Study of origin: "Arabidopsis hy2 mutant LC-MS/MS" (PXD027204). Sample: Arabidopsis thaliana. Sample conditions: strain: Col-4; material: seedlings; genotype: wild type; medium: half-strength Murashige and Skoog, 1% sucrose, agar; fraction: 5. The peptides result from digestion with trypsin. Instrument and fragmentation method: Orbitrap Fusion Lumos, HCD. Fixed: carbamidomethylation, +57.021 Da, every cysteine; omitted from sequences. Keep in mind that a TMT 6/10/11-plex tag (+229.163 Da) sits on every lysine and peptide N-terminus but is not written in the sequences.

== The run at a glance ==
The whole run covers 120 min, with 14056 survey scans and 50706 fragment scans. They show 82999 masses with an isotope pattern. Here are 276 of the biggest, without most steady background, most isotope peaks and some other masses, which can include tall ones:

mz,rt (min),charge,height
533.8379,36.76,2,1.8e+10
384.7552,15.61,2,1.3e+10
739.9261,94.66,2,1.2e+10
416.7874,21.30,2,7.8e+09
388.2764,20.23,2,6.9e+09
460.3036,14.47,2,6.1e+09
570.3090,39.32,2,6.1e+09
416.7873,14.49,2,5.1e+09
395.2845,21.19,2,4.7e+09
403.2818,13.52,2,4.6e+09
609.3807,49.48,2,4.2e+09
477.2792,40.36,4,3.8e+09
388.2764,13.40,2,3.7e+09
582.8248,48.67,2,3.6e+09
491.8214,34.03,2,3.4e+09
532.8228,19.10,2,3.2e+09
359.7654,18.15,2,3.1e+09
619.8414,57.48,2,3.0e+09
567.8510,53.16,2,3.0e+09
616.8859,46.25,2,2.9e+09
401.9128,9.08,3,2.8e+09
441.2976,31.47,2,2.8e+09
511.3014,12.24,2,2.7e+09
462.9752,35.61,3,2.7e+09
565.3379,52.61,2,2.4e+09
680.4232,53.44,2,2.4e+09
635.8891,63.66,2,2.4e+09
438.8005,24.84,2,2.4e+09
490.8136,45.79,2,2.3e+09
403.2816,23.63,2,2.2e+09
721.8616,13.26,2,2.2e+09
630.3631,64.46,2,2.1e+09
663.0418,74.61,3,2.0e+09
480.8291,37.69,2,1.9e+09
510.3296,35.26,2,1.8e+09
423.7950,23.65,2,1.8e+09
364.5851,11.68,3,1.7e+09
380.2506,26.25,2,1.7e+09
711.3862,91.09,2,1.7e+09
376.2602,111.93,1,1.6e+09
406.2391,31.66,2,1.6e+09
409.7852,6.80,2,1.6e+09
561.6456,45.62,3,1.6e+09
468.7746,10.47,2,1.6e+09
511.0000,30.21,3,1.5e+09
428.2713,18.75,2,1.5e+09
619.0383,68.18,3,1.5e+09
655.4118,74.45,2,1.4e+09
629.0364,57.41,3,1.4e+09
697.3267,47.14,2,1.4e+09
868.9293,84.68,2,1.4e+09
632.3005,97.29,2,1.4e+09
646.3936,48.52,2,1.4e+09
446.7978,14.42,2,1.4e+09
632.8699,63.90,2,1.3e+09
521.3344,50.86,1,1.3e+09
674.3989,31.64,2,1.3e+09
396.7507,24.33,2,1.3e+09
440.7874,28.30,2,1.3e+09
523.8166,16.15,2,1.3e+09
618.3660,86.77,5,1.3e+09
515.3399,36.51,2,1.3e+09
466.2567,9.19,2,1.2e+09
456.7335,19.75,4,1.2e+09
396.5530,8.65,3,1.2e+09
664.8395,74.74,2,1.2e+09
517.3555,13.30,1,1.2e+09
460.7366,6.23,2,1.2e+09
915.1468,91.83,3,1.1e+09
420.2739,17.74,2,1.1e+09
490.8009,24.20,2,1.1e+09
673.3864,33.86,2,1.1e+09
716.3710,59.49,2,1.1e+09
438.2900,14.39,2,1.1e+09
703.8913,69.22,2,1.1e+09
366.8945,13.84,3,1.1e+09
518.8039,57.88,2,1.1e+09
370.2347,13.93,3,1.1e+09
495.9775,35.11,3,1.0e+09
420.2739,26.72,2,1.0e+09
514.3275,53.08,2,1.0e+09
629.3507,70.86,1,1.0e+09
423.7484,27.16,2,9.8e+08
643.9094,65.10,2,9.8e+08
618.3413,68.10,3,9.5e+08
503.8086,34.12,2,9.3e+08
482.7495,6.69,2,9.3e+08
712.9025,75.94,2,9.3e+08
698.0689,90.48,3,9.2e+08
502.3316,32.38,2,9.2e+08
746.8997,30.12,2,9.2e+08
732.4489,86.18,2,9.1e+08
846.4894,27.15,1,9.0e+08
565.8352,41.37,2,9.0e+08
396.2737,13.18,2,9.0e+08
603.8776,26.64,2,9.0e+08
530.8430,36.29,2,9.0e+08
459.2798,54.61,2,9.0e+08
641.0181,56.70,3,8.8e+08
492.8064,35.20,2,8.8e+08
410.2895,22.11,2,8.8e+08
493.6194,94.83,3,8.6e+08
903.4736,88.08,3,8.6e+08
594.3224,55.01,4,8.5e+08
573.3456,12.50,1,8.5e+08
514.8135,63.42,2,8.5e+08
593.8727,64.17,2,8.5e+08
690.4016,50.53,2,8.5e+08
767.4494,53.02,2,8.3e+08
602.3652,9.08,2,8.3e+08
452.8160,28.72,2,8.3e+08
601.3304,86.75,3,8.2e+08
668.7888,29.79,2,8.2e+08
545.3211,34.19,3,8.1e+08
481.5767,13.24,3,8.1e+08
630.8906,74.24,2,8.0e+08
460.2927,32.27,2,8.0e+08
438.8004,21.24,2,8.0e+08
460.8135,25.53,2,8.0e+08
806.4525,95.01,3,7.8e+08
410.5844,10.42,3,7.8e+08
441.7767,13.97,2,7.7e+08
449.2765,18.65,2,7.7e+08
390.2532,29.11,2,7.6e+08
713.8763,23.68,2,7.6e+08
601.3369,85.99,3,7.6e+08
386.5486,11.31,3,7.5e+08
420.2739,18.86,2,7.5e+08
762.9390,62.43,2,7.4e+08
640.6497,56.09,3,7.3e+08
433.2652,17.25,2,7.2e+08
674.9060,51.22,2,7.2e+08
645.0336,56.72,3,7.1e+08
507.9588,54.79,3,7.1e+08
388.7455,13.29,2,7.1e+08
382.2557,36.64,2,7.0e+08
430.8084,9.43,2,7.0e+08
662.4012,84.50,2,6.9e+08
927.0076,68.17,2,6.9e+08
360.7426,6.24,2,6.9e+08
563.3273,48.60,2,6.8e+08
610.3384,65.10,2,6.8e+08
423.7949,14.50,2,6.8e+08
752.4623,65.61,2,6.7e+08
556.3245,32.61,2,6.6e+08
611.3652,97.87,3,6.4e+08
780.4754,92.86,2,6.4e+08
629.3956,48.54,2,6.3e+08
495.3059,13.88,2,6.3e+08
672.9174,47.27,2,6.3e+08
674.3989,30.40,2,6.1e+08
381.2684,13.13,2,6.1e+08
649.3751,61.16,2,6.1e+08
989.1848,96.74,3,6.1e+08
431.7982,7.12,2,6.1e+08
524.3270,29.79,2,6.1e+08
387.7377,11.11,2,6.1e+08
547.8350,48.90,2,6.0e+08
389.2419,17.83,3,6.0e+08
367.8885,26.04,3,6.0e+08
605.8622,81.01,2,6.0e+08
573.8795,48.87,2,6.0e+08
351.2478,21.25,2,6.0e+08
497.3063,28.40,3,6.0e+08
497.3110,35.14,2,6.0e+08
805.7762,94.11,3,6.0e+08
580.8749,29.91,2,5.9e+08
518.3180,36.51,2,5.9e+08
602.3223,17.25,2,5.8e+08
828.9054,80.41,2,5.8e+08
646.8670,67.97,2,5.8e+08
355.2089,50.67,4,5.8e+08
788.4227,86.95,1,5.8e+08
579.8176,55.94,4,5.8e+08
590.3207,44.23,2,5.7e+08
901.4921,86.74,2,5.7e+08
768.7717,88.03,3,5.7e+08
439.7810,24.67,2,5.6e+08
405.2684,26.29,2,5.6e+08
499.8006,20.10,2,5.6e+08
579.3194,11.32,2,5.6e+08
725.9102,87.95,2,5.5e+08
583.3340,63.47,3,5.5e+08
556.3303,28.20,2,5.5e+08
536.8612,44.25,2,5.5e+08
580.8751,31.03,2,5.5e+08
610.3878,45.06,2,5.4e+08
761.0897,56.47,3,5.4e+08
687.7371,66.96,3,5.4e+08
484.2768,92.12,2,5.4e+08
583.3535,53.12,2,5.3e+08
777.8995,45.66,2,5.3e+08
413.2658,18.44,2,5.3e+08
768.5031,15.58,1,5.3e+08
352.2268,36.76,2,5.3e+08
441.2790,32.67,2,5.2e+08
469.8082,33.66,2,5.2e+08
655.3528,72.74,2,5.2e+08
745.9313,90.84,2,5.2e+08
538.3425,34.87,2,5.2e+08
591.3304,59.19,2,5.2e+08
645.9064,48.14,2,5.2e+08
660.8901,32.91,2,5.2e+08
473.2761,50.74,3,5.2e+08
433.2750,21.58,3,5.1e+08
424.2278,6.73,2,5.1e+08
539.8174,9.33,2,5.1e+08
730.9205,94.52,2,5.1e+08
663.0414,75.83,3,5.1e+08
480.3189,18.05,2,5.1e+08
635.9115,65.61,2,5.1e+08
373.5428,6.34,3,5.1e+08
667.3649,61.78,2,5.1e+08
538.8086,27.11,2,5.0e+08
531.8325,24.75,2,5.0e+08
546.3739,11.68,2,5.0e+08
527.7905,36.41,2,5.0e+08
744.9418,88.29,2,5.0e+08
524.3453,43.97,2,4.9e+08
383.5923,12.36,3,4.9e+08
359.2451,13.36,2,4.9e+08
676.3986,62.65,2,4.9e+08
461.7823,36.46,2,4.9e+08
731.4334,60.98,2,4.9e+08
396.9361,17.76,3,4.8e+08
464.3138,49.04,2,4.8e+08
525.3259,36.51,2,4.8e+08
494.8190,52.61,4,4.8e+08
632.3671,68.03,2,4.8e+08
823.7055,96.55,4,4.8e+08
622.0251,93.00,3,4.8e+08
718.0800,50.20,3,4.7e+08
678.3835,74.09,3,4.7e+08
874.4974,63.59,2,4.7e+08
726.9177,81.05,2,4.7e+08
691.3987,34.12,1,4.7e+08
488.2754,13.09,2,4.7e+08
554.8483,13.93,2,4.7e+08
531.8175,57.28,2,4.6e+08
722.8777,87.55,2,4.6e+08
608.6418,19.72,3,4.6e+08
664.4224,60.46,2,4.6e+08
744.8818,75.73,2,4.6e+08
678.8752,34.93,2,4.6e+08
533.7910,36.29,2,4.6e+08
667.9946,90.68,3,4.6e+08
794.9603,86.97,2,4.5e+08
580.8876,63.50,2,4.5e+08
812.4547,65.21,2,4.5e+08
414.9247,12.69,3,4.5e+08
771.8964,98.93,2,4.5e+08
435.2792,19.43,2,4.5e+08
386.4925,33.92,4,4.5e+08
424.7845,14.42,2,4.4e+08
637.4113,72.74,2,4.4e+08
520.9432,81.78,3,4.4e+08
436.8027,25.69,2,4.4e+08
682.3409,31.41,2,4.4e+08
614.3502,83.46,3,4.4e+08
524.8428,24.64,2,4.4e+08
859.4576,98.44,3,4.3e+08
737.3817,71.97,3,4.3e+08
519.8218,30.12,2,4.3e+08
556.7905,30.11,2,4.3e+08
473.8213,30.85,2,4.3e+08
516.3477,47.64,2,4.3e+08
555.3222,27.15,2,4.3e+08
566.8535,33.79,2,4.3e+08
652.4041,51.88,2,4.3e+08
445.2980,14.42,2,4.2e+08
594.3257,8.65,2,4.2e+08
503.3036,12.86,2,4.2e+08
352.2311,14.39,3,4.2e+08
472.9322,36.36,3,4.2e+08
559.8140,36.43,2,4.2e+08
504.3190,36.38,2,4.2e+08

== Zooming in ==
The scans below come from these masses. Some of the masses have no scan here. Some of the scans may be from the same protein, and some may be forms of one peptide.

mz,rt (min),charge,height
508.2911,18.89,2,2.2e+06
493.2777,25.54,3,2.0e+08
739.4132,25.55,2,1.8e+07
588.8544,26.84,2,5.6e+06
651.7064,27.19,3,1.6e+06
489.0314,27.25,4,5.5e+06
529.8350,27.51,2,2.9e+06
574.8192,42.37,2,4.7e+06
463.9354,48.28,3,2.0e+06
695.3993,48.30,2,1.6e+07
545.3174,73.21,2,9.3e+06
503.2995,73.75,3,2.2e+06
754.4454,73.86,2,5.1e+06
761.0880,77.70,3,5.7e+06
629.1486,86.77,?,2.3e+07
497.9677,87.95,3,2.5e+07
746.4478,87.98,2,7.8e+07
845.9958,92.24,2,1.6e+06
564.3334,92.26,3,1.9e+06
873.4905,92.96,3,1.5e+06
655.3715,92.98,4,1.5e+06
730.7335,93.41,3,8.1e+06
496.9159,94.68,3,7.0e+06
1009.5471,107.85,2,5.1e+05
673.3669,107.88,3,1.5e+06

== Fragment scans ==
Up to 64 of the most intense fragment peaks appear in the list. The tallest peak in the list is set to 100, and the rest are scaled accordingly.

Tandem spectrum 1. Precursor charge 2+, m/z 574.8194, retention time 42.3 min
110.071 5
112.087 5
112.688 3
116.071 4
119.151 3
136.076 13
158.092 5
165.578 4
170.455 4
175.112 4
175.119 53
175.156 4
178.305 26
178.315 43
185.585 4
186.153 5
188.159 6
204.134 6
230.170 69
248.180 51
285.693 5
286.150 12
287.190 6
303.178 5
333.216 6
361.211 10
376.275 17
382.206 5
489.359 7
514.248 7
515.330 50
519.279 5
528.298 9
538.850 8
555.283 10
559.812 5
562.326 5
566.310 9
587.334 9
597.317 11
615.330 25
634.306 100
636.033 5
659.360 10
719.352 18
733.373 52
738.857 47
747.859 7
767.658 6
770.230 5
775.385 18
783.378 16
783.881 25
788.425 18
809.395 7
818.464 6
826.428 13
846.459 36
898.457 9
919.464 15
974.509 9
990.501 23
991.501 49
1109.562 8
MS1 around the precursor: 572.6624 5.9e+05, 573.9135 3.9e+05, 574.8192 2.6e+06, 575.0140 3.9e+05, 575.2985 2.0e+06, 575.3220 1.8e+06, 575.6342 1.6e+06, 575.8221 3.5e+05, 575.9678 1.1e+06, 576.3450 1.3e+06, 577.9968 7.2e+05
Best candidate: MSADVLQR
Certainty: high, 98%
From: Isopentenyl-diphosphate delta-isomerase (MDF20.5, Q9FM77)
Peak identities: imm(R-NH3) at 112.087 | y1-NH3 at 158.092 | y1 at 175.119 | whole tag at 230.170 | y2-NH3 at 286.150 | y2 at 303.178 | a1 at 333.216 | b1 at 361.211 | y4 at 515.330 | b3 at 519.279 | b4 at 634.306 | b5 at 733.373 | y7 at 788.425 | a6 at 818.464 | b6 at 846.459 | b7 at 974.509

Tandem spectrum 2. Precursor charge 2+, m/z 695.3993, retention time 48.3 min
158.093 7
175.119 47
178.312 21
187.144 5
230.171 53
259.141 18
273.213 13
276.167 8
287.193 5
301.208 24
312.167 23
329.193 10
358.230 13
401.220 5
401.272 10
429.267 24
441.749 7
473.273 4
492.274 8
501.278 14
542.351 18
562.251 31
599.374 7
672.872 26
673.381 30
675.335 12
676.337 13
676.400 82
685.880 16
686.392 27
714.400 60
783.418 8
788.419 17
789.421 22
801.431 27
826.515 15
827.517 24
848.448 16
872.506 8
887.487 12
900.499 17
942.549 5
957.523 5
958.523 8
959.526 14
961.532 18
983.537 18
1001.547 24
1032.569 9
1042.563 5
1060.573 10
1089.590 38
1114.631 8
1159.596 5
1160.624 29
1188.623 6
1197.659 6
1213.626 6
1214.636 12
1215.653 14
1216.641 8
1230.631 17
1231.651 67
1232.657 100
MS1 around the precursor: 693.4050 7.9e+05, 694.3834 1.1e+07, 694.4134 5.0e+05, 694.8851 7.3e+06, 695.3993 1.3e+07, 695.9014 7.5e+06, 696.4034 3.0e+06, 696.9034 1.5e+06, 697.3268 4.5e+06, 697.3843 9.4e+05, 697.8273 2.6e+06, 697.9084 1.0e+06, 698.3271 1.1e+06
Best candidate: AGALGDSVTITR
Certainty: high, 99%
From: Large ribosomal subunit protein eL22z (RPL22B, Q9M9W1)
Peak identities: y1-NH3 at 158.093 | y1 at 175.119 | whole tag at 230.171 | y2-NH3 at 259.141 | a1 at 273.213 | y2 at 276.167 | b1 at 301.208 | b2 at 358.230 | a3 at 401.272 | b3 at 429.267 | y4-NH3 at 473.273 | b4 at 542.351 | b5 at 599.374 | y6 at 676.400 | prec-H2O 2+ at 686.392 | b6 at 714.400 | b7-H2O at 783.418 | b7 at 801.431 | y8 at 848.448 | a8 at 872.506 | b8 at 900.499 | y9 at 961.532 | b9-H2O at 983.537 | b9 at 1001.547 | y10 at 1032.569 | y11 at 1089.590 | b10 at 1114.631 | b11-H2O at 1197.659

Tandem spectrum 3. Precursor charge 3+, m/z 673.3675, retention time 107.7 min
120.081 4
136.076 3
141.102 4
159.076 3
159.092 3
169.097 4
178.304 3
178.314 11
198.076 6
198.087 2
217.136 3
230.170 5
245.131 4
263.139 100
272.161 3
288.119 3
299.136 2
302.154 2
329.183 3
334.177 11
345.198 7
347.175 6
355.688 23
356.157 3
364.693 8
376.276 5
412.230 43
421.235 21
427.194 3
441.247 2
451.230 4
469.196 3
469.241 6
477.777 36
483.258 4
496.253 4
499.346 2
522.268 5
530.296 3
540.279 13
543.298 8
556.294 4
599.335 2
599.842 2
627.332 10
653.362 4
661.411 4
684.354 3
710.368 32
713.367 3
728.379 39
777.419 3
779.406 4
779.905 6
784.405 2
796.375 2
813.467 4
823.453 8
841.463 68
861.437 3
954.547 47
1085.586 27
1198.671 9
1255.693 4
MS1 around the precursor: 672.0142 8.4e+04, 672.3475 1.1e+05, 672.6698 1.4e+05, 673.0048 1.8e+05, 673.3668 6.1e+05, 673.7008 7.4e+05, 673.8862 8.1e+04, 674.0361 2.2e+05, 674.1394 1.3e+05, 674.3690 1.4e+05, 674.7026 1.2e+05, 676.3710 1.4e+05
Best candidate: DPNATIIMLGTGTGIAPF
Certainty: high, 99%
From: Ferredoxin--NADP reductase, leaf isozyme 1, chloroplastic (LFNR1, Q9FKW6)
Peak identities: imm(F) at 120.081 | int(AP-CO) at 141.102 | int(GT) at 159.076 | int(AP) at 169.097 | int(IM-CO) at 217.136 | whole tag at 230.170 | int(IM) at 245.131 | y2 at 263.139 | int(LGT) at 272.161 | int(MLG) at 302.154 | int(LGTG) at 329.183 | y3 at 334.177 | b1 at 345.198 | b3 at 556.294 | a4 at 599.335 | b4 at 627.332 | b5-H2O at 710.368 | b5 at 728.379 | a6 at 813.467 | b6-H2O at 823.453 | b6 at 841.463 | b7 at 954.547 | b8 at 1085.586 | b9 at 1198.671 | b10 at 1255.693

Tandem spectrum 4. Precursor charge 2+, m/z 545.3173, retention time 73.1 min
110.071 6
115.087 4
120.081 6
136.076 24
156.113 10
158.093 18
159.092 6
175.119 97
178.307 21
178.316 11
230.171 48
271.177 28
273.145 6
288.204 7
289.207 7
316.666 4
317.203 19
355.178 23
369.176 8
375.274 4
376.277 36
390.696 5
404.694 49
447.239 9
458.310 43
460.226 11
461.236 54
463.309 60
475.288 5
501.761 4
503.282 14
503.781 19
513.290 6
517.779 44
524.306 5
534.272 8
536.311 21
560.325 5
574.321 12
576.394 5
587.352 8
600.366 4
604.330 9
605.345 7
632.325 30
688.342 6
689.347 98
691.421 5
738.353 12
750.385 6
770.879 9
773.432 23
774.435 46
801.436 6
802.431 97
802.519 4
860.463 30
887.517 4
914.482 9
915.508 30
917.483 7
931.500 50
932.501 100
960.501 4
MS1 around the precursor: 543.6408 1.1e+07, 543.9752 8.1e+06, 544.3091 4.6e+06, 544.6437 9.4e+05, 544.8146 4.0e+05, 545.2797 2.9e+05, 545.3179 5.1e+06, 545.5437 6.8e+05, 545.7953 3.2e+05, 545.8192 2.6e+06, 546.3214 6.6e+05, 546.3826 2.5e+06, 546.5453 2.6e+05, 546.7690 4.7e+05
Best candidate: SWEGILR
Certainty: high, 99%
From: Indole-3-acetic acid-amido synthetase GH3.17 (GH3.17, Q9FZ87)
Peak identities: y1-NH3 at 158.093 | imm(W) at 159.092 | y1 at 175.119 | whole tag at 230.171 | y2-NH3 at 271.177 | y2 at 288.204 | a1 at 289.207 | b1 at 317.203 | y4 at 458.310 | a2 at 475.288 | b2 at 503.282 | prec-H2O 2+ at 536.311 | y5 at 587.352 | a3 at 604.330 | b3 at 632.325 | b4 at 689.347 | y6 at 773.432 | a5 at 774.435 | b5 at 802.431 | a6 at 887.517 | b6 at 915.508

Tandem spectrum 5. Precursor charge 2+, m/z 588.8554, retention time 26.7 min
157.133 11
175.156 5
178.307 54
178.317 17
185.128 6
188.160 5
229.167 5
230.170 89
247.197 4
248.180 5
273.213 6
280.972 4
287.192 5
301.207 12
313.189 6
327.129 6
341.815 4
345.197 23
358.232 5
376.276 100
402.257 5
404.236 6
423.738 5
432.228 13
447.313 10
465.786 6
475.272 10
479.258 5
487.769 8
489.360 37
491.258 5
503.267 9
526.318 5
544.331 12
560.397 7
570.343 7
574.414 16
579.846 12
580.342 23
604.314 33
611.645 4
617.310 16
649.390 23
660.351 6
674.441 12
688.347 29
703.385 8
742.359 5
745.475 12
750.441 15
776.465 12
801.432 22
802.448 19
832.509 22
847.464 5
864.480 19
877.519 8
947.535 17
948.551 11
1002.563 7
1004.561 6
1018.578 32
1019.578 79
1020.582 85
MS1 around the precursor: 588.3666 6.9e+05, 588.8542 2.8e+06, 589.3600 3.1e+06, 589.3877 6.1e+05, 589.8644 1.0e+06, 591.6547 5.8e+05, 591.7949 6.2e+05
Best candidate: DSANALK
Certainty: high, 99%
From: AT-hook motif nuclear-localized protein 22 (AHL22, O22130)
Peak identities: whole tag at 230.170 | b1 at 345.197 | y1 at 376.276 | a2 at 404.236 | b2 at 432.228 | a3 at 475.272 | y2 at 489.360 | b3 at 503.267 | y3 at 560.397 | prec-H2O 2+ at 579.846 | prec-NH3 2+ at 580.342 | b4 at 617.310 | a5 at 660.351 | y4 at 674.441 | b5 at 688.347 | y5 at 745.475 | b6 at 801.432 | y6 at 832.509
Probably co-isolated: ATSDVVK (2+, m/z 589.36): b2 at 402.257 | y3 at 574.414 | b4 at 604.314 | b5 at 703.385 | b6 at 802.448 | y6 at 877.519

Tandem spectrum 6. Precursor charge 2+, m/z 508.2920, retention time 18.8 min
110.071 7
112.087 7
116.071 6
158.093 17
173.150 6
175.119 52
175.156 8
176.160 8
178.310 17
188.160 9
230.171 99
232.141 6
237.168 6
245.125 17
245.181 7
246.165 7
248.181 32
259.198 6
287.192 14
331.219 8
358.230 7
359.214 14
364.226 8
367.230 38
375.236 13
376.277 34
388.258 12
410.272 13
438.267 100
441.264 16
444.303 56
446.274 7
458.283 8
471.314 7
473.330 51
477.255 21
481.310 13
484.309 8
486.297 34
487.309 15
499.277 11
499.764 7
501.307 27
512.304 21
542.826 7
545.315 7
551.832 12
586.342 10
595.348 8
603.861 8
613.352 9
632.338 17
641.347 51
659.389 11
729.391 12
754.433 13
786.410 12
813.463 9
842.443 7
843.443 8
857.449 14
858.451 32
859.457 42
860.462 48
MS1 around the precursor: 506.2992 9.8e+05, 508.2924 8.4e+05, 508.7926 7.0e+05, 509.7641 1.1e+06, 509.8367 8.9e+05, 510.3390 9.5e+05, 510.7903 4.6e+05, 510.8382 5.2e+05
Best candidate: GPGAELSR
Certainty: high, 99%
From: Nuclear pore complex protein NUP54 (NUP54, Q8GYF7)
Peak identities: imm(R-NH3) at 112.087 | y1-NH3 at 158.093 | y1 at 175.119 | whole tag at 230.171 | y2-NH3 at 245.125 | a1 at 259.198 | b1 at 287.192 | y3 at 375.236 | b3 at 441.264 | a4 at 484.309 | b4 at 512.304 | a5 at 613.352 | y6 at 632.338 | b5 at 641.347 | y7 at 729.391 | b6 at 754.433

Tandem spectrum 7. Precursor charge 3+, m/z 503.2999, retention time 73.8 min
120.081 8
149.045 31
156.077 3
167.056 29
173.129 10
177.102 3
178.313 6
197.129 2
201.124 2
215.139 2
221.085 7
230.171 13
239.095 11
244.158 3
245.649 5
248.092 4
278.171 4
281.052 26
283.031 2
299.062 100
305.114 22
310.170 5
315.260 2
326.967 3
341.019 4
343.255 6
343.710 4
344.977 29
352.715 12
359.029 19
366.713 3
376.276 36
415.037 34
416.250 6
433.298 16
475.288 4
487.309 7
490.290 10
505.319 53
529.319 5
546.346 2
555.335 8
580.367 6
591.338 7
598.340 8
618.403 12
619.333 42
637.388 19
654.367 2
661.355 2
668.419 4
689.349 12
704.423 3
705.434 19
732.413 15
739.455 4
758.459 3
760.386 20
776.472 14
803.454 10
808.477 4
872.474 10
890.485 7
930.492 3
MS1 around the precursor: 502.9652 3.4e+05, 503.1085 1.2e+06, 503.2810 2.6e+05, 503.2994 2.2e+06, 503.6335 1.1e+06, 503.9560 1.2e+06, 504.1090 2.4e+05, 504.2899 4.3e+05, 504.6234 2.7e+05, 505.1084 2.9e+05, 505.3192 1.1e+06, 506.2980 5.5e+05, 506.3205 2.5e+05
Best candidate: IM(ox)EIASLEK
Certainty: high, 99%
From: Large ribosomal subunit protein eL22z (RPL22B, Q9M9W1) (or a close relative)
Peak identities: whole tag at 230.171 | y2-H2O 2+ at 244.158 | a1 at 315.260 | b1 at 343.255 | y1 at 376.276 | y2-H2O at 487.309 | b2 at 490.290 | y2 at 505.319 | b3-CH4SO at 555.335 | a3 at 591.338 | y3 at 618.403 | b3 at 619.333 | b4-CH4SO at 668.419 | a4 at 704.423 | y4 at 705.434 | b4 at 732.413 | b5-CH4SO at 739.455 | y5-H2O at 758.459 | y5 at 776.472 | b5 at 803.454 | b6-H2O at 872.474 | b6 at 890.485
Probably co-isolated: LADCAIGFGK (3+, m/z 503.96): y2 at 433.298 | b3 at 529.319 | y3 at 580.367 | y4 at 637.388 | b4 at 689.349 | b5 at 760.386 | b7 at 930.492

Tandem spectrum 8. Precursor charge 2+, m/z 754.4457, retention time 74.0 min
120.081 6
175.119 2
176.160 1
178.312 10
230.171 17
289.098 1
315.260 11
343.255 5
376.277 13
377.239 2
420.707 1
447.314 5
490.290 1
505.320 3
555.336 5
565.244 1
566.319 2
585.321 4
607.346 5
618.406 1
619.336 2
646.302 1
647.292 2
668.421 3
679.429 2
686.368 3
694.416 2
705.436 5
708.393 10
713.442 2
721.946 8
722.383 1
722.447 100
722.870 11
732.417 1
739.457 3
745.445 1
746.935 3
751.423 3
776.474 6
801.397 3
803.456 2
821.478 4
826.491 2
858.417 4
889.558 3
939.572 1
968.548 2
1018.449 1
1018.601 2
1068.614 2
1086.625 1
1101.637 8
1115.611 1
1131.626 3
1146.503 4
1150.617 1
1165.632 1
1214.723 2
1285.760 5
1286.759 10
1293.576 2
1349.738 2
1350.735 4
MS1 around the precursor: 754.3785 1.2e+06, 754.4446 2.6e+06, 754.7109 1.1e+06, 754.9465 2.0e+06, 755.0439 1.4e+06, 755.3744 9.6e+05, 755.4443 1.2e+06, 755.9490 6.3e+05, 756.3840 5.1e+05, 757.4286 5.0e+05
Same neutral mass as scan 7, at another charge and at about the same time. Recurring here: scan 7's b3, b4, b5, y1, y2, y3, y4 and y5.
Best candidate: IM(ox)EIASLEK
Certainty: high, 99%
From: Large ribosomal subunit protein eL22z (RPL22B, Q9M9W1) (or a close relative)
Peak identities: whole tag at 230.171 | a1 at 315.260 | b1 at 343.255 | y1 at 376.277 | b2 at 490.290 | y2 at 505.320 | b3-CH4SO at 555.336 | y3 at 618.406 | b3 at 619.336 | b4-CH4SO at 668.421 | y4 at 705.436 | prec-CH4SO 2+ at 722.447 | b4 at 732.417 | b5-CH4SO at 739.457 | prec-H2O 2+ at 745.445 | y5 at 776.474 | b5 at 803.456 | b6-CH4SO at 826.491 | y6 at 889.558 | b7-CH4SO at 939.572 | y7 at 1018.601 | b8-CH4SO at 1068.614 | y8-CH4SO at 1101.637 | y8 at 1165.632

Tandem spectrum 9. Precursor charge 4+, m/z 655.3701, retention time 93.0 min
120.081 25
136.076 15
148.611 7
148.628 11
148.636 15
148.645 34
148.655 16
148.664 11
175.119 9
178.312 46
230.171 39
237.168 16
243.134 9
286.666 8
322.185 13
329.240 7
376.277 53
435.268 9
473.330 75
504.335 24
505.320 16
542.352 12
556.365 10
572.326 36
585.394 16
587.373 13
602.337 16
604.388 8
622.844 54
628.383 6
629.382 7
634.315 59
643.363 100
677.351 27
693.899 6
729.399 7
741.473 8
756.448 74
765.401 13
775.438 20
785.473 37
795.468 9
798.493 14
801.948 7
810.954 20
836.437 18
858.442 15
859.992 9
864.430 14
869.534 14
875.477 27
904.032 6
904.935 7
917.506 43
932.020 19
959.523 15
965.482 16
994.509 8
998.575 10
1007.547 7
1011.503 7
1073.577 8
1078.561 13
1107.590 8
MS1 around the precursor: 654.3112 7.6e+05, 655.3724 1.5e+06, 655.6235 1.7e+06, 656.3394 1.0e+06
Best candidate: DVQAIIEAYKEDPTNPK
Certainty: high, 99%
From: Nuclear pore complex protein NUP54 (NUP54, Q8GYF7)
Peak identities: imm(Y) at 136.076 | whole tag at 230.171 | y2 2+ at 237.168 | int(IE) at 243.134 | y1 at 376.277 | y2 at 473.330 | b3 at 572.326 | y3 at 587.373 | int(KED) at 602.337 | b4 at 643.363 | y8 2+ at 693.899 | b5 at 756.448 | int(YKED) at 765.401 | y9 2+ at 775.438 | y5 at 785.473 | b10 2+ at 795.468 | y10-H2O 2+ at 801.948 | y10 2+ at 810.954 | b11 2+ at 859.992 | b6 at 869.534 | y11 2+ at 875.477 | b12 2+ at 917.506 | y12 2+ at 932.020 | b7 at 998.575 | b14-H2O 2+ at 1007.547 | b15 2+ at 1073.577

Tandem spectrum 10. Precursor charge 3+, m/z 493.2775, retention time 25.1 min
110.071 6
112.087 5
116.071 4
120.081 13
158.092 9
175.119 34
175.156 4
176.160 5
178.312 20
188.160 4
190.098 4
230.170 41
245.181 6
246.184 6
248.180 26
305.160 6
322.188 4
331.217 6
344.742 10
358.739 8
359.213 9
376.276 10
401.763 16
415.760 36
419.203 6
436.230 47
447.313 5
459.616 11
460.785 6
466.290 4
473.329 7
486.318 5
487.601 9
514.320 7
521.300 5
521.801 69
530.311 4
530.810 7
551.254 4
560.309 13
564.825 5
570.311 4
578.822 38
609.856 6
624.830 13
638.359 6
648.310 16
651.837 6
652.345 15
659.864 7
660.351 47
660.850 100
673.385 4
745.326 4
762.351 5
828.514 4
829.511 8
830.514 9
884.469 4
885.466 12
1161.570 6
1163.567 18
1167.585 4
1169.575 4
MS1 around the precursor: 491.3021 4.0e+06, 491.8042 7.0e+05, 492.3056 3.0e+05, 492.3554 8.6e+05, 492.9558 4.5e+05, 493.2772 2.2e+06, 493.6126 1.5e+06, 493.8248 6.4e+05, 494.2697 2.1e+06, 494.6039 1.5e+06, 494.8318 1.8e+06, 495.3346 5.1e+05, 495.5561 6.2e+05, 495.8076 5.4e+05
Best candidate: EKNPDNFR
Certainty: high, 99%
From: Ferredoxin--NADP reductase, leaf isozyme 1, chloroplastic (LFNR1, Q9FKW6)
Peak identities: imm(R-NH3) at 112.087 | imm(F) at 120.081 | y1-NH3 at 158.092 | y1 at 175.119 | whole tag at 230.170 | y2-NH3 at 305.160 | y2 at 322.188 | a1 at 331.217 | b2 2+ at 358.739 | b1 at 359.213 | b3 2+ at 415.760 | y3-NH3 at 419.203 | y3 at 436.230 | prec-NH3 3+ at 487.601 | b5 2+ at 521.801 | y4 at 551.254 | y7 2+ at 560.309 | b6-NH3 2+ at 570.311 | b6 2+ at 578.822 | y5 at 648.310 | y6-NH3 at 745.326 | y6 at 762.351 | b3 at 830.514

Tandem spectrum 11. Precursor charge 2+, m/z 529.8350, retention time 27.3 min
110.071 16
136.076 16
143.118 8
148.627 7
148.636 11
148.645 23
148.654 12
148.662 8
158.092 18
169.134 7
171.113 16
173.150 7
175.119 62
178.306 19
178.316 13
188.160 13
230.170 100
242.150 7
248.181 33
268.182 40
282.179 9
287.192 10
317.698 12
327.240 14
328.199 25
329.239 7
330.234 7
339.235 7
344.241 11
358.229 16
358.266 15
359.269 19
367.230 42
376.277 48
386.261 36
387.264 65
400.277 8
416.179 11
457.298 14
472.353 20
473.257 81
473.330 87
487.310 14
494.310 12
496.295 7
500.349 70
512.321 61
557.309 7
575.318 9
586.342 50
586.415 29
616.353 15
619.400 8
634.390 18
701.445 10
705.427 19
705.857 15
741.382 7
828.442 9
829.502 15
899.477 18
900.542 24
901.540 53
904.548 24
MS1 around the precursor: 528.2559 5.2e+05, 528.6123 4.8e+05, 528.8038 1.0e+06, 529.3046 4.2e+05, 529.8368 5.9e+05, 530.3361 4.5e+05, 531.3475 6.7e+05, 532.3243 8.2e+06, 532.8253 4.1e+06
Best candidate: unidentified

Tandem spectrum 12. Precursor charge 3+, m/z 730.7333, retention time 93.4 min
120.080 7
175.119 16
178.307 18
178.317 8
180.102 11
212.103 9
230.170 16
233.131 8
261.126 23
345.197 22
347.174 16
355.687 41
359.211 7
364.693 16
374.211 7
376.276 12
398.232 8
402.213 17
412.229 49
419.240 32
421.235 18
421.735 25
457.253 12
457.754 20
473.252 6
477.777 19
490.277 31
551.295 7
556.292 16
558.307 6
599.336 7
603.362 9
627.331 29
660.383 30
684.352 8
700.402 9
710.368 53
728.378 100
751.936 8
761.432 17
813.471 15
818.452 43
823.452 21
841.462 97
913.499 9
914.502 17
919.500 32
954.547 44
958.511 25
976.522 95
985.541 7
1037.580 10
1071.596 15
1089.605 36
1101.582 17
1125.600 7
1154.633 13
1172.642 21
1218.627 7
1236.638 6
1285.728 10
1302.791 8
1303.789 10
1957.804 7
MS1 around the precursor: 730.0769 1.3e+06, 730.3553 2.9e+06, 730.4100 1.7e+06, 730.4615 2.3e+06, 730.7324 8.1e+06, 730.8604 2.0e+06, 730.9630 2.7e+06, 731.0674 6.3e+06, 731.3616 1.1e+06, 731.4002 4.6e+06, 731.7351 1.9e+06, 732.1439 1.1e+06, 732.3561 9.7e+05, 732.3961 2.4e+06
Against scan 3, the neutral mass is about 172.10 Da heavier. The peaks in common include scan 3's b1, b3, b4, b5, b6 and b7.
Best candidate: DPNATIIM(ox)LGTGTGIAPFR
Certainty: high, 99%
From: Ferredoxin--NADP reductase, leaf isozyme 1, chloroplastic (LFNR1, Q9FKW6)
Peak identities: imm(F) at 120.080 | y1 at 175.119 | int(PN) at 212.103 | whole tag at 230.170 | int(IM(ox)-CO) at 233.131 | int(IM(ox)) at 261.126 | b1 at 345.197 | int(IIM(ox)) at 374.211 | y3-NH3 at 402.213 | y3 at 419.240 | y4-NH3 at 473.252 | y4 at 490.277 | b3 at 556.292 | a4 at 599.336 | y5 at 603.362 | b4 at 627.331 | y6 at 660.383 | b5-H2O at 710.368 | b5 at 728.378 | y7 at 761.432 | a6 at 813.471 | y8 at 818.452 | b6-H2O at 823.452 | b6 at 841.462 | y18-H2O 2+ at 914.502 | y9 at 919.500 | b7 at 954.547 | y10-H2O at 958.511 | y10 at 976.522 | b8-CH4SO at 1037.580 | y11-H2O at 1071.596 | y11 at 1089.605 | b8 at 1101.582 | y12-CH4SO at 1172.642 | y12-H2O at 1218.627 | y12 at 1236.638 | y13-CH4SO at 1285.728

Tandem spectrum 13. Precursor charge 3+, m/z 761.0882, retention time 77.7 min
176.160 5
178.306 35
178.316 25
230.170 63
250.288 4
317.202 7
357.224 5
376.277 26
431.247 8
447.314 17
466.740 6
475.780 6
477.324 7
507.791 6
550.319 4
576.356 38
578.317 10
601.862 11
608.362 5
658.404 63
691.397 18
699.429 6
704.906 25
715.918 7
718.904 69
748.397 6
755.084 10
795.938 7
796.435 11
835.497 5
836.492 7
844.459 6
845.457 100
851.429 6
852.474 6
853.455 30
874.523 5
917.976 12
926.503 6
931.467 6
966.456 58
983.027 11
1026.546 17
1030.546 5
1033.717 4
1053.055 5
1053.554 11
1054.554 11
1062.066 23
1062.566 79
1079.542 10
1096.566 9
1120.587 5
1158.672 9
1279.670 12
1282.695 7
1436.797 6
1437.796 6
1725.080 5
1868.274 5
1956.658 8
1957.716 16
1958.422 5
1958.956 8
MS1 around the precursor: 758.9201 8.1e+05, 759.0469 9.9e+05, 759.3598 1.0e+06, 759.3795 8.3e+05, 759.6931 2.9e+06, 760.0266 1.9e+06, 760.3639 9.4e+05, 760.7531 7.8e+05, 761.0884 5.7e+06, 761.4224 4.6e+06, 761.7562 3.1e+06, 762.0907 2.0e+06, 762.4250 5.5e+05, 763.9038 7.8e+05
Best candidate: SNFLCDLKPGDEAK
Certainty: high, 99%
From: Ferredoxin--NADP reductase, leaf isozyme 1, chloroplastic (LFNR1, Q9FKW6)
Peak identities: whole tag at 230.170 | b1 at 317.202 | y1 at 376.277 | b2 at 431.247 | y2 at 447.314 | a3 at 550.319 | y3 at 576.356 | b3 at 578.317 | y7 2+ at 601.862 | y8 2+ at 658.404 | b4 at 691.397 | y9 2+ at 715.918 | b8 2+ at 718.904 | y5 at 748.397 | prec-H2O 3+ at 755.084 | b10 2+ at 795.938 | b10 2+ M+1 at 796.435 | y6 at 845.457 | b5 at 851.429 | y11 2+ at 852.474 | b11 2+ at 853.455 | b12 2+ at 917.976 | b6 at 966.456 | y13 2+ at 983.027 | b7 at 1079.542 | b8 at 1436.797 | b8 M+1 at 1437.796

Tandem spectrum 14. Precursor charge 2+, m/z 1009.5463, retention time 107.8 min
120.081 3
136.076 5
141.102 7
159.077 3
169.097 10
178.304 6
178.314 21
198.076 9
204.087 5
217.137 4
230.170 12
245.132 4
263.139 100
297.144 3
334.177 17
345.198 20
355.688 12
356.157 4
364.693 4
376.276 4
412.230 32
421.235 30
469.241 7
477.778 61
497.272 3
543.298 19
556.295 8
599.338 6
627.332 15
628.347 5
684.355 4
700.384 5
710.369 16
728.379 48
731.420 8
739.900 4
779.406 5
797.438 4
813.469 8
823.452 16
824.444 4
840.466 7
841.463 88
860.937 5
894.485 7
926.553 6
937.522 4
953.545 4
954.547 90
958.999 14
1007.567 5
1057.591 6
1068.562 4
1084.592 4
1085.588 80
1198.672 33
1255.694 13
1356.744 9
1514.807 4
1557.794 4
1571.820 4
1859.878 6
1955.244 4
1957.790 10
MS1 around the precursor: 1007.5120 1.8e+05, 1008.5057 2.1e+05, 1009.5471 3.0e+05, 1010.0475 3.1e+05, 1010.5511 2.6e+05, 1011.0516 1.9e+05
Same neutral mass as scan 3, at another charge and at about the same time. The peaks in common include scan 3's b5, b6, b7, b8, b9, b10, y2 and y3.
Best candidate: DPNATIIMLGTGTGIAPF
Certainty: high, 99%
From: Ferredoxin--NADP reductase, leaf isozyme 1, chloroplastic (LFNR1, Q9FKW6)
Peak identities: imm(F) at 120.081 | int(AP-CO) at 141.102 | int(GT) at 159.077 | int(AP) at 169.097 | int(IM-CO) at 217.137 | whole tag at 230.170 | int(IM) at 245.132 | y2 at 263.139 | y3 at 334.177 | b1 at 345.198 | int(PNATI) at 497.272 | b3 at 556.295 | a4 at 599.338 | b4 at 627.332 | a5 at 700.384 | b5-H2O at 710.369 | b5 at 728.379 | a6 at 813.469 | b6-H2O at 823.452 | b6-NH3 at 824.444 | b6 at 841.463 | a7 at 926.553 | b7-NH3 at 937.522 | b7 at 954.547 | a8 at 1057.591 | b8-NH3 at 1068.562 | b8 at 1085.588 | b9 at 1198.672 | b10 at 1255.694 | b11 at 1356.744 | b13 at 1514.807 | b14 at 1571.820

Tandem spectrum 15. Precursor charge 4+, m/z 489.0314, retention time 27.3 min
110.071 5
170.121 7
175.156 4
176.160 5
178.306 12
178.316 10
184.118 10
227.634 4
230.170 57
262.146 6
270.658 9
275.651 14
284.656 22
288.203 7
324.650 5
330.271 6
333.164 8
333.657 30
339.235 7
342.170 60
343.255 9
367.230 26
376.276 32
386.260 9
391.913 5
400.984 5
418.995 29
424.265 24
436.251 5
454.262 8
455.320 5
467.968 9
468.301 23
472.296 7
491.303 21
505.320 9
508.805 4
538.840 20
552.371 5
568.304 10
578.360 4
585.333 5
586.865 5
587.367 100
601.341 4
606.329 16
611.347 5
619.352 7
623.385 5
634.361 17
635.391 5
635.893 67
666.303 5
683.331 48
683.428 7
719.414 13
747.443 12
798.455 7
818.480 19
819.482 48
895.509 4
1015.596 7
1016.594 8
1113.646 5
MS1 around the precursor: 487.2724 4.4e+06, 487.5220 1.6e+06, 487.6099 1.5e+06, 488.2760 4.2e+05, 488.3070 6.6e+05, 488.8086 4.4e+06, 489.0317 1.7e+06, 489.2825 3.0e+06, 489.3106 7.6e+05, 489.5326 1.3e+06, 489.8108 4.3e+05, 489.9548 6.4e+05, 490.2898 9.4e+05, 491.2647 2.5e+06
Best candidate: HSNDPPKLDDK
Certainty: high, 99%
From: Indole-3-acetic acid-amido synthetase GH3.17 (GH3.17, Q9FZ87)
Peak identities: imm(H) at 110.071 | b1 2+ at 184.118 | b2 2+ at 227.634 | whole tag at 230.170 | b3-H2O 2+ at 275.651 | b3 2+ at 284.656 | b4-H2O 2+ at 333.164 | b4-NH3 2+ at 333.657 | a1 at 339.235 | b4 2+ at 342.170 | b1 at 367.230 | y1 at 376.276 | y6 3+ at 391.913 | y7 3+ at 424.265 | b2-H2O at 436.251 | b2 at 454.262 | int(PK) at 455.320 | y2 at 491.303 | y5 2+ at 538.840 | int(PPK) at 552.371 | b3 at 568.304 | y6-H2O 2+ at 578.360 | y6 2+ at 587.367 | y3 at 606.329 | y7 2+ at 635.893 | b4-NH3 at 666.303 | b4 at 683.331 | int(PKLD) at 683.428 | y4 at 719.414 | int(PKLDD) at 798.455 | int(PPKLDD) at 895.509

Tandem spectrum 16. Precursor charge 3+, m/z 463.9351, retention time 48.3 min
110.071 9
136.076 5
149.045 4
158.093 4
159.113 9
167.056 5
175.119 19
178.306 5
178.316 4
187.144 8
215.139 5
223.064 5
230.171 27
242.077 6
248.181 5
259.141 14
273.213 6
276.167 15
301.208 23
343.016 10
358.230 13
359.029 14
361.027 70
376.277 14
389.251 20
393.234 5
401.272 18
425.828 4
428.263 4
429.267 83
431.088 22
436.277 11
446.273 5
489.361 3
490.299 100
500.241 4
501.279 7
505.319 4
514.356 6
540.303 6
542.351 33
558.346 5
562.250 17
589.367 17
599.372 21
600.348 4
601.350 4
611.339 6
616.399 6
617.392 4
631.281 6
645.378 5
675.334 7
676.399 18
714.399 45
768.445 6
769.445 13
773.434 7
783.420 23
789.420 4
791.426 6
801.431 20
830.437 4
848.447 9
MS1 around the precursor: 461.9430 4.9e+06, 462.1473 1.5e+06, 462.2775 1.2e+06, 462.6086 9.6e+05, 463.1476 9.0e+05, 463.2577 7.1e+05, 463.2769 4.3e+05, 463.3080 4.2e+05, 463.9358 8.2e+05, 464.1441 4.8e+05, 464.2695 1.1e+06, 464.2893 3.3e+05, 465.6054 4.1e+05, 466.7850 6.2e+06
The same neutral mass as scan 2, at another charge and at about the same time. Recurring here: scan 2's b4, b5, b6, b7, y1, y2, y6 and y8.
Best candidate: AGALGDSVTITR
Certainty: high, 99%
From: Large ribosomal subunit protein eL22z (RPL22B, Q9M9W1)
Peak identities: y1-NH3 at 158.093 | y1 at 175.119 | int(TI-CO) at 187.144 | int(TI) at 215.139 | whole tag at 230.171 | y2-NH3 at 259.141 | a1 at 273.213 | y2 at 276.167 | b1 at 301.208 | b2 at 358.230 | y3 at 389.251 | a3 at 401.272 | b3 at 429.267 | y4 at 490.299 | a4 at 514.356 | b4 at 542.351 | y5 at 589.367 | b5 at 599.372 | y6 at 676.399 | b6 at 714.399 | a7 at 773.434 | b7-H2O at 783.420 | y7 at 791.426 | b7 at 801.431 | y8-H2O at 830.437 | y8 at 848.447

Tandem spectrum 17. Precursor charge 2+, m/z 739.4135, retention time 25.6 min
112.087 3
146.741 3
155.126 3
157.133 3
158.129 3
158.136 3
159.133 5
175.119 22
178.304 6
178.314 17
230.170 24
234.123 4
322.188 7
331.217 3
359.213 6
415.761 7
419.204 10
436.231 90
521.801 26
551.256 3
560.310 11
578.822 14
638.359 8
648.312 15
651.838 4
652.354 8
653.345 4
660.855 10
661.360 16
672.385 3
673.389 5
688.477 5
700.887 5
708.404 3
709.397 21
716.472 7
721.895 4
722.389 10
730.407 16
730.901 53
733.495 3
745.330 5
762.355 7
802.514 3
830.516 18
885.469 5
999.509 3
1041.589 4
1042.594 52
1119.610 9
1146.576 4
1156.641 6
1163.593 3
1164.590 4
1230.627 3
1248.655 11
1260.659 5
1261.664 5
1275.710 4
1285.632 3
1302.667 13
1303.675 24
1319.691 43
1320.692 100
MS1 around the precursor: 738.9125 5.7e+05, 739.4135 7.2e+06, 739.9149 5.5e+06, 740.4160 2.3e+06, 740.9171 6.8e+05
The same neutral mass as scan 10, at another charge and at about the same time. The peaks in common include scan 10's b6 2+, y1, y2, y3, y4, y5, y6 and y7 2+.
Best candidate: EKNPDNFR
Certainty: high, 99%
From: Ferredoxin--NADP reductase, leaf isozyme 1, chloroplastic (LFNR1, Q9FKW6)
Peak identities: imm(R-NH3) at 112.087 | y1 at 175.119 | whole tag at 230.170 | y2 at 322.188 | a1 at 331.217 | b1 at 359.213 | y3-NH3 at 419.204 | y3 at 436.231 | b5 2+ at 521.801 | y4 at 551.256 | y7 2+ at 560.310 | b6 2+ at 578.822 | y5 at 648.312 | b7 2+ at 652.354 | a2 at 688.477 | b2 at 716.472 | prec-H2O 2+ at 730.407 | prec-NH3 2+ at 730.901 | y6-NH3 at 745.330 | y6 at 762.355 | a3 at 802.514 | b3 at 830.516 | b5 at 1042.594 | y7 at 1119.610 | b6 at 1156.641

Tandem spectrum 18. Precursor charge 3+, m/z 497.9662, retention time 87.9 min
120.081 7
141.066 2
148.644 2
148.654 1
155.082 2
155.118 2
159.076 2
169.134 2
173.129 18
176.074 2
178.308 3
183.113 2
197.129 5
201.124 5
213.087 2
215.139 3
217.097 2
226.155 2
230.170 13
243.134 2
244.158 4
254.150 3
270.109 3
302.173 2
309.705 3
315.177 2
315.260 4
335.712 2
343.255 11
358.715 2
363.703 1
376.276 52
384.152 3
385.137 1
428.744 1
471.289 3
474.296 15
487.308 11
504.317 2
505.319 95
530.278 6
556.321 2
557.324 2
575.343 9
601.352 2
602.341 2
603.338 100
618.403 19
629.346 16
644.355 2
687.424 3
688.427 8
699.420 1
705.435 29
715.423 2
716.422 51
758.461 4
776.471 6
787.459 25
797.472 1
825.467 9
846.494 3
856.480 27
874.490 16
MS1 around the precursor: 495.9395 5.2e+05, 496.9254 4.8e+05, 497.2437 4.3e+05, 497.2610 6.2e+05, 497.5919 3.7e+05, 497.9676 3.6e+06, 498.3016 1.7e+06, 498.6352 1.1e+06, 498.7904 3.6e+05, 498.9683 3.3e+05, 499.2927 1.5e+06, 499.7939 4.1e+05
Relative to scan 8, the neutral mass is about 16.00 Da lighter. Recurring here: scan 8's b1, y1, y2, y3, y4 and y5. Moved by the same mass: scan 8's b2 to 474.296, b3 to 603.338, b4 to 716.422, b5 to 787.459.
Best candidate: IMEIASLEK
Certainty: high, 99%
From: Large ribosomal subunit protein eL22z (RPL22B, Q9M9W1) (or a close relative)
Peak identities: int(AS-H2O) at 141.066 | int(AS) at 159.076 | int(SL-CO) at 173.129 | int(SL-H2O) at 183.113 | int(SL) at 201.124 | int(EI-CO) at 215.139 | whole tag at 230.170 | int(EI) at 243.134 | y2-H2O 2+ at 244.158 | y3 2+ at 309.705 | a1 at 315.260 | b1 at 343.255 | y1 at 376.276 | b2 at 474.296 | y2-H2O at 487.308 | y2 at 505.319 | a3 at 575.343 | b3 at 603.338 | y3 at 618.403 | y4-H2O at 687.424 | a4 at 688.427 | y4 at 705.435 | b4 at 716.422 | y5-H2O at 758.461 | y5 at 776.471 | b5 at 787.459 | a6 at 846.494 | b6-H2O at 856.480 | b6 at 874.490

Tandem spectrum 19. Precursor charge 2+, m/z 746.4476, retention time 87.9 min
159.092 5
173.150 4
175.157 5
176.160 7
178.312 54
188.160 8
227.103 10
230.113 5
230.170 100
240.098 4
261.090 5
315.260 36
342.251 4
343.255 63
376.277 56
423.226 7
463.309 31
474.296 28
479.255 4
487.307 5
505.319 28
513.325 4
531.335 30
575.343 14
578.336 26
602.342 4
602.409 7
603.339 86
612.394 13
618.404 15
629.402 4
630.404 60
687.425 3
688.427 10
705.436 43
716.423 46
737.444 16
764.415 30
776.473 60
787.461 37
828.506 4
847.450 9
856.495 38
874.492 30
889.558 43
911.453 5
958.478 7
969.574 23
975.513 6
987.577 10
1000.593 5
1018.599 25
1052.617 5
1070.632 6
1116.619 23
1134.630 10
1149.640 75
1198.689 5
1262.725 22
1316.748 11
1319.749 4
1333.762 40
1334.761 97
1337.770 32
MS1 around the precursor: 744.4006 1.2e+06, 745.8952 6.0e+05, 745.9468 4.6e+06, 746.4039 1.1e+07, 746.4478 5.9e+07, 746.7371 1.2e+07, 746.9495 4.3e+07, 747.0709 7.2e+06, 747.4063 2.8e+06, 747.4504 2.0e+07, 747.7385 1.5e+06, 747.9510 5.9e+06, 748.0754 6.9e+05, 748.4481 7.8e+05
Same neutral mass as scan 18, in a different charge state and at about the same time. Recurring here: scan 18's b4, b5, b6, y1, y2, y3, y4 and y5.
Best candidate: IMEIASLEK
Certainty: high, 99%
From: Large ribosomal subunit protein eL22z (RPL22B, Q9M9W1) (or a close relative)
Peak identities: whole tag at 230.170 | int(ME) at 261.090 | a1 at 315.260 | b1 at 343.255 | y1 at 376.277 | b2 at 474.296 | y2-H2O at 487.307 | y2 at 505.319 | a3 at 575.343 | b3 at 603.339 | y3 at 618.404 | y4-H2O at 687.425 | a4 at 688.427 | y4 at 705.436 | b4 at 716.423 | prec-H2O 2+ at 737.444 | y5 at 776.473 | b5 at 787.461 | b6 at 874.492 | y6 at 889.558 | b7-H2O at 969.574 | b7 at 987.577 | y7-H2O at 1000.593 | y7 at 1018.599 | b8 at 1116.619 | y8 at 1149.640
Probably co-isolated: SLTVPELTQQM(ox)WDSK (3+, m/z 746.40): y2 at 463.309 | b3 at 531.335 | y3 at 578.336 | b4 at 630.404 | y4 at 764.415 | b6 at 856.495 | y5 at 911.453 | b8 at 1070.632 | b9 at 1198.689

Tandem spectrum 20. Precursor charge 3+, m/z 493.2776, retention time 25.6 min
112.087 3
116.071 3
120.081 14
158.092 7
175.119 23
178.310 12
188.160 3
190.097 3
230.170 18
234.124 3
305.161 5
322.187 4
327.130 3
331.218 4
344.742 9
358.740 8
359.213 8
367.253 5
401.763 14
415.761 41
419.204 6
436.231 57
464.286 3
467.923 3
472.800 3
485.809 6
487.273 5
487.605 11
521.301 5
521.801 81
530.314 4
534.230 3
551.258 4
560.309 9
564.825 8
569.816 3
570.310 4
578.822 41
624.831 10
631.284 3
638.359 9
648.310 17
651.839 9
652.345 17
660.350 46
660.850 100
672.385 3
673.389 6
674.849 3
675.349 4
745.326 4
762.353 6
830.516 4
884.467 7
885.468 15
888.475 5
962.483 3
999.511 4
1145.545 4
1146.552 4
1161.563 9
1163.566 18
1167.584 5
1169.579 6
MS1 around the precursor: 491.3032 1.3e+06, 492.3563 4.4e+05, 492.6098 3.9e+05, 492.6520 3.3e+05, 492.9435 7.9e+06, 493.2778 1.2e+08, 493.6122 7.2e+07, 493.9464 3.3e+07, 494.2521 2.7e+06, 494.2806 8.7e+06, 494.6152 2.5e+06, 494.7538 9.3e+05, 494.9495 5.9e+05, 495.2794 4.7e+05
Same precursor as scan 10. Recurring here: that scan's b6 2+, y1, y2, y3, y4, y5, y6 and y7 2+.
Best candidate: EKNPDNFR
Certainty: high, 99%
From: Ferredoxin--NADP reductase, leaf isozyme 1, chloroplastic (LFNR1, Q9FKW6)
Peak identities: imm(R-NH3) at 112.087 | imm(F) at 120.081 | y1-NH3 at 158.092 | y1 at 175.119 | whole tag at 230.170 | y2-NH3 at 305.161 | y2 at 322.187 | int(NPD) at 327.130 | a1 at 331.218 | b2 2+ at 358.740 | b1 at 359.213 | b3 2+ at 415.761 | y3-NH3 at 419.204 | y3 at 436.231 | b4 2+ at 464.286 | prec-H2O 3+ at 487.273 | prec-NH3 3+ at 487.605 | b5 2+ at 521.801 | y4-NH3 at 534.230 | y4 at 551.258 | y7 2+ at 560.309 | b6-H2O 2+ at 569.816 | b6-NH3 2+ at 570.310 | b6 2+ at 578.822 | y5-NH3 at 631.284 | y5 at 648.310 | y6-NH3 at 745.326 | y6 at 762.353 | b3 at 830.516

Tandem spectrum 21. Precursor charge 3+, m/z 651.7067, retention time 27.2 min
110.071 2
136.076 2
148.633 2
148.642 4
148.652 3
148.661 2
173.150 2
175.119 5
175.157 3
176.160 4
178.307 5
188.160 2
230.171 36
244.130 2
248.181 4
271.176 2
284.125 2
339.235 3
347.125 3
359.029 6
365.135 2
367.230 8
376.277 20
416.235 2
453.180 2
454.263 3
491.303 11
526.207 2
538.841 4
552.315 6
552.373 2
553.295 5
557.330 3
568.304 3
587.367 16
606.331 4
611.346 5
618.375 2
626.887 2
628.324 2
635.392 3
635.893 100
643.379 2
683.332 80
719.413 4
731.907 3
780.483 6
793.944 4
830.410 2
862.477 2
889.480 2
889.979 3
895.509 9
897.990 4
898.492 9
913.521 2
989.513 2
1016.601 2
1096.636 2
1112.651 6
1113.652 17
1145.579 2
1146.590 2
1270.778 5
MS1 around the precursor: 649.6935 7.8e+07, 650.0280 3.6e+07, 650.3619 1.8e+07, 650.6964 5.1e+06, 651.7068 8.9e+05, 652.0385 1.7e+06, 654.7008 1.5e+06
Same neutral mass as scan 15, in a different charge state and at about the same time. Shared peaks include scan 15's b4, y1, y2, y3, y4, y5 2+, y6 2+ and y7 2+.
Best candidate: HSNDPPKLDDK
Certainty: high, 99%
From: Indole-3-acetic acid-amido synthetase GH3.17 (GH3.17, Q9FZ87)
Peak identities: imm(H) at 110.071 | whole tag at 230.171 | a1 at 339.235 | b1 at 367.230 | y1 at 376.277 | b2 at 454.263 | y2 at 491.303 | y5 2+ at 538.841 | int(PPK) at 552.373 | b3 at 568.304 | y6 2+ at 587.367 | y3 at 606.331 | y7-H2O 2+ at 626.887 | y7 2+ at 635.893 | b4 at 683.332 | y4 at 719.413 | b9 2+ at 731.907 | int(PPKLD) at 780.483 | y10 2+ at 793.944 | int(PPKLDD) at 895.509 | y7 at 1270.778

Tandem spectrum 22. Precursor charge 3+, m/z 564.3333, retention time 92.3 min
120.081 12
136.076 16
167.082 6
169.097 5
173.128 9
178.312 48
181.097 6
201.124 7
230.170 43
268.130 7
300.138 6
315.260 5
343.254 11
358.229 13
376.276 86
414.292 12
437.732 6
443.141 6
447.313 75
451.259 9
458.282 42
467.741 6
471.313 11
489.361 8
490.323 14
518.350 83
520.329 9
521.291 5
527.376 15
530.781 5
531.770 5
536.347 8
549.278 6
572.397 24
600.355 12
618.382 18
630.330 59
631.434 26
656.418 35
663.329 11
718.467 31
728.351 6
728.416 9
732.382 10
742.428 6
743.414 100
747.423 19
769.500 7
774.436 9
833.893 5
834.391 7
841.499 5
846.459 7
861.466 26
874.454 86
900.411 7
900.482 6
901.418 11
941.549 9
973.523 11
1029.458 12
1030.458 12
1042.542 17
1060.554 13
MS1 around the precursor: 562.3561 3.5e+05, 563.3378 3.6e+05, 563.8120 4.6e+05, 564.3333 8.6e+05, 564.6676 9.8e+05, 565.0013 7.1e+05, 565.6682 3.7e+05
Best candidate: GIDDIMVSLAAK
Certainty: high, 99%
From: Ferredoxin--NADP reductase, leaf isozyme 1, chloroplastic (LFNR1, Q9FKW6)
Peak identities: int(SL-CO) at 173.128 | int(SL) at 201.124 | whole tag at 230.170 | y1 at 376.276 | y2 at 447.313 | y3 at 518.350 | b4 at 630.330 | y4 at 631.434 | y5 at 718.467 | b5 at 743.414 | a6 at 846.459 | b6 at 874.454 | b7 at 973.523 | b8-H2O at 1042.542 | b8 at 1060.554

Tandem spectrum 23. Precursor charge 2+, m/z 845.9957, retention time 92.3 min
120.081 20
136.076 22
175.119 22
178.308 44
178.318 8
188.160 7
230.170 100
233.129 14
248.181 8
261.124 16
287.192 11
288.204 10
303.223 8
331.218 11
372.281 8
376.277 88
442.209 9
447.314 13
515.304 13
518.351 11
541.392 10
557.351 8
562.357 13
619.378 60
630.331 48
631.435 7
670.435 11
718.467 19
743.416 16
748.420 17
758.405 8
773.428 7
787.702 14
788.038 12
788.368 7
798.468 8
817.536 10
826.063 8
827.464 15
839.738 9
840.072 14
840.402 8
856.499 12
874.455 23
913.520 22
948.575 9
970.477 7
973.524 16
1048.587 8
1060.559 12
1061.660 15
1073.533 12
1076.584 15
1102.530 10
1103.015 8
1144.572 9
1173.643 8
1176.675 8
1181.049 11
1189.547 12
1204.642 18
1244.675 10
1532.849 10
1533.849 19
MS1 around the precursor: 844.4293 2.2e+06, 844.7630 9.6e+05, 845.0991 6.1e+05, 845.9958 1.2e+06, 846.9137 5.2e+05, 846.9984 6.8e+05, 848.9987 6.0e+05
Same neutral mass as scan 22, at another charge and at about the same time. The peaks in common include that scan's b6, b7, b8, y1, y2, y3, y4 and y5.
Best candidate: GIDDIMVSLAAK
Certainty: high, 99%
From: Ferredoxin--NADP reductase, leaf isozyme 1, chloroplastic (LFNR1, Q9FKW6)
Peak identities: whole tag at 230.170 | b1 at 287.192 | a2 at 372.281 | y1 at 376.277 | y2 at 447.314 | b3 at 515.304 | y3 at 518.351 | b4 at 630.331 | y4 at 631.435 | y5 at 718.467 | b5 at 743.416 | y6 at 817.536 | b6 at 874.455 | y7 at 948.575 | b7 at 973.524 | b8 at 1060.559 | y8 at 1061.660 | b9 at 1173.643 | b10 at 1244.675

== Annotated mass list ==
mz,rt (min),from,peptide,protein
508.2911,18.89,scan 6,GPGAELSR,NUP54
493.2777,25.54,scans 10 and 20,EKNPDNFR,LFNR1
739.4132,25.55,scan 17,EKNPDNFR,LFNR1
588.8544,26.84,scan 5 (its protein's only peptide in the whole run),DSANALK,AHL22 (rests on one peptide)
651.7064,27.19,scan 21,HSNDPPKLDDK,GH3.17
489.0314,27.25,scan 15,HSNDPPKLDDK,GH3.17
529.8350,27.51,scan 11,unknown,-
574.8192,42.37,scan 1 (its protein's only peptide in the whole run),MSADVLQR,MDF20.5 (rests on one peptide)
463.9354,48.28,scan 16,AGALGDSVTITR,RPL22B
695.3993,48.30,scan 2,AGALGDSVTITR,RPL22B
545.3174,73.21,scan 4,SWEGILR,GH3.17
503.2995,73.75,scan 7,IM(ox)EIASLEK,RPL22B (or a close relative)
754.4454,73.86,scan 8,IM(ox)EIASLEK,RPL22B (or a close relative)
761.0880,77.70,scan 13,SNFLCDLKPGDEAK,LFNR1
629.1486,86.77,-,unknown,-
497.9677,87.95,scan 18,IMEIASLEK,RPL22B (or a close relative)
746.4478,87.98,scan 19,IMEIASLEK,RPL22B (or a close relative)
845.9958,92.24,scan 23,GIDDIMVSLAAK,LFNR1
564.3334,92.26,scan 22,GIDDIMVSLAAK,LFNR1
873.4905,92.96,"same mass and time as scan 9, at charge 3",DVQAIIEAYKEDPTNPK,NUP54
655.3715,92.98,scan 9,DVQAIIEAYKEDPTNPK,NUP54
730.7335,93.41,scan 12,DPNATIIM(ox)LGTGTGIAPFR,LFNR1
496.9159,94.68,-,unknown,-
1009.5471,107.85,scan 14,DPNATIIMLGTGTGIAPF,LFNR1
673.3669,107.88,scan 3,DPNATIIMLGTGTGIAPF,LFNR1

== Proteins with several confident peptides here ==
- Scans 2, 7, 8, 16, 18 and 19: 2 peptides of Large ribosomal subunit protein eL22z (RPL22B, Q9M9W1). These scans cover residues 30-38 and 50-61 of its 124 residues. 1 of the peptides could also come from a close relative.
- Scans 3, 10, 12, 13, 14, 17, 20, 22 and 23: 5 peptides of Ferredoxin--NADP reductase, leaf isozyme 1, chloroplastic (LFNR1, Q9FKW6). These scans cover residues 179-192, 206-224, 267-274 and 326-337 of its 360 residues.
- Scans 4, 15 and 21: 2 peptides of Indole-3-acetic acid-amido synthetase GH3.17 (GH3.17, Q9FZ87). These scans cover residues 285-291 and 504-514 of its 609 residues.
- Scans 6 and 9: 2 peptides of Nuclear pore complex protein NUP54 (NUP54, Q8GYF7). These scans cover residues 128-144 and 293-300 of its 377 residues.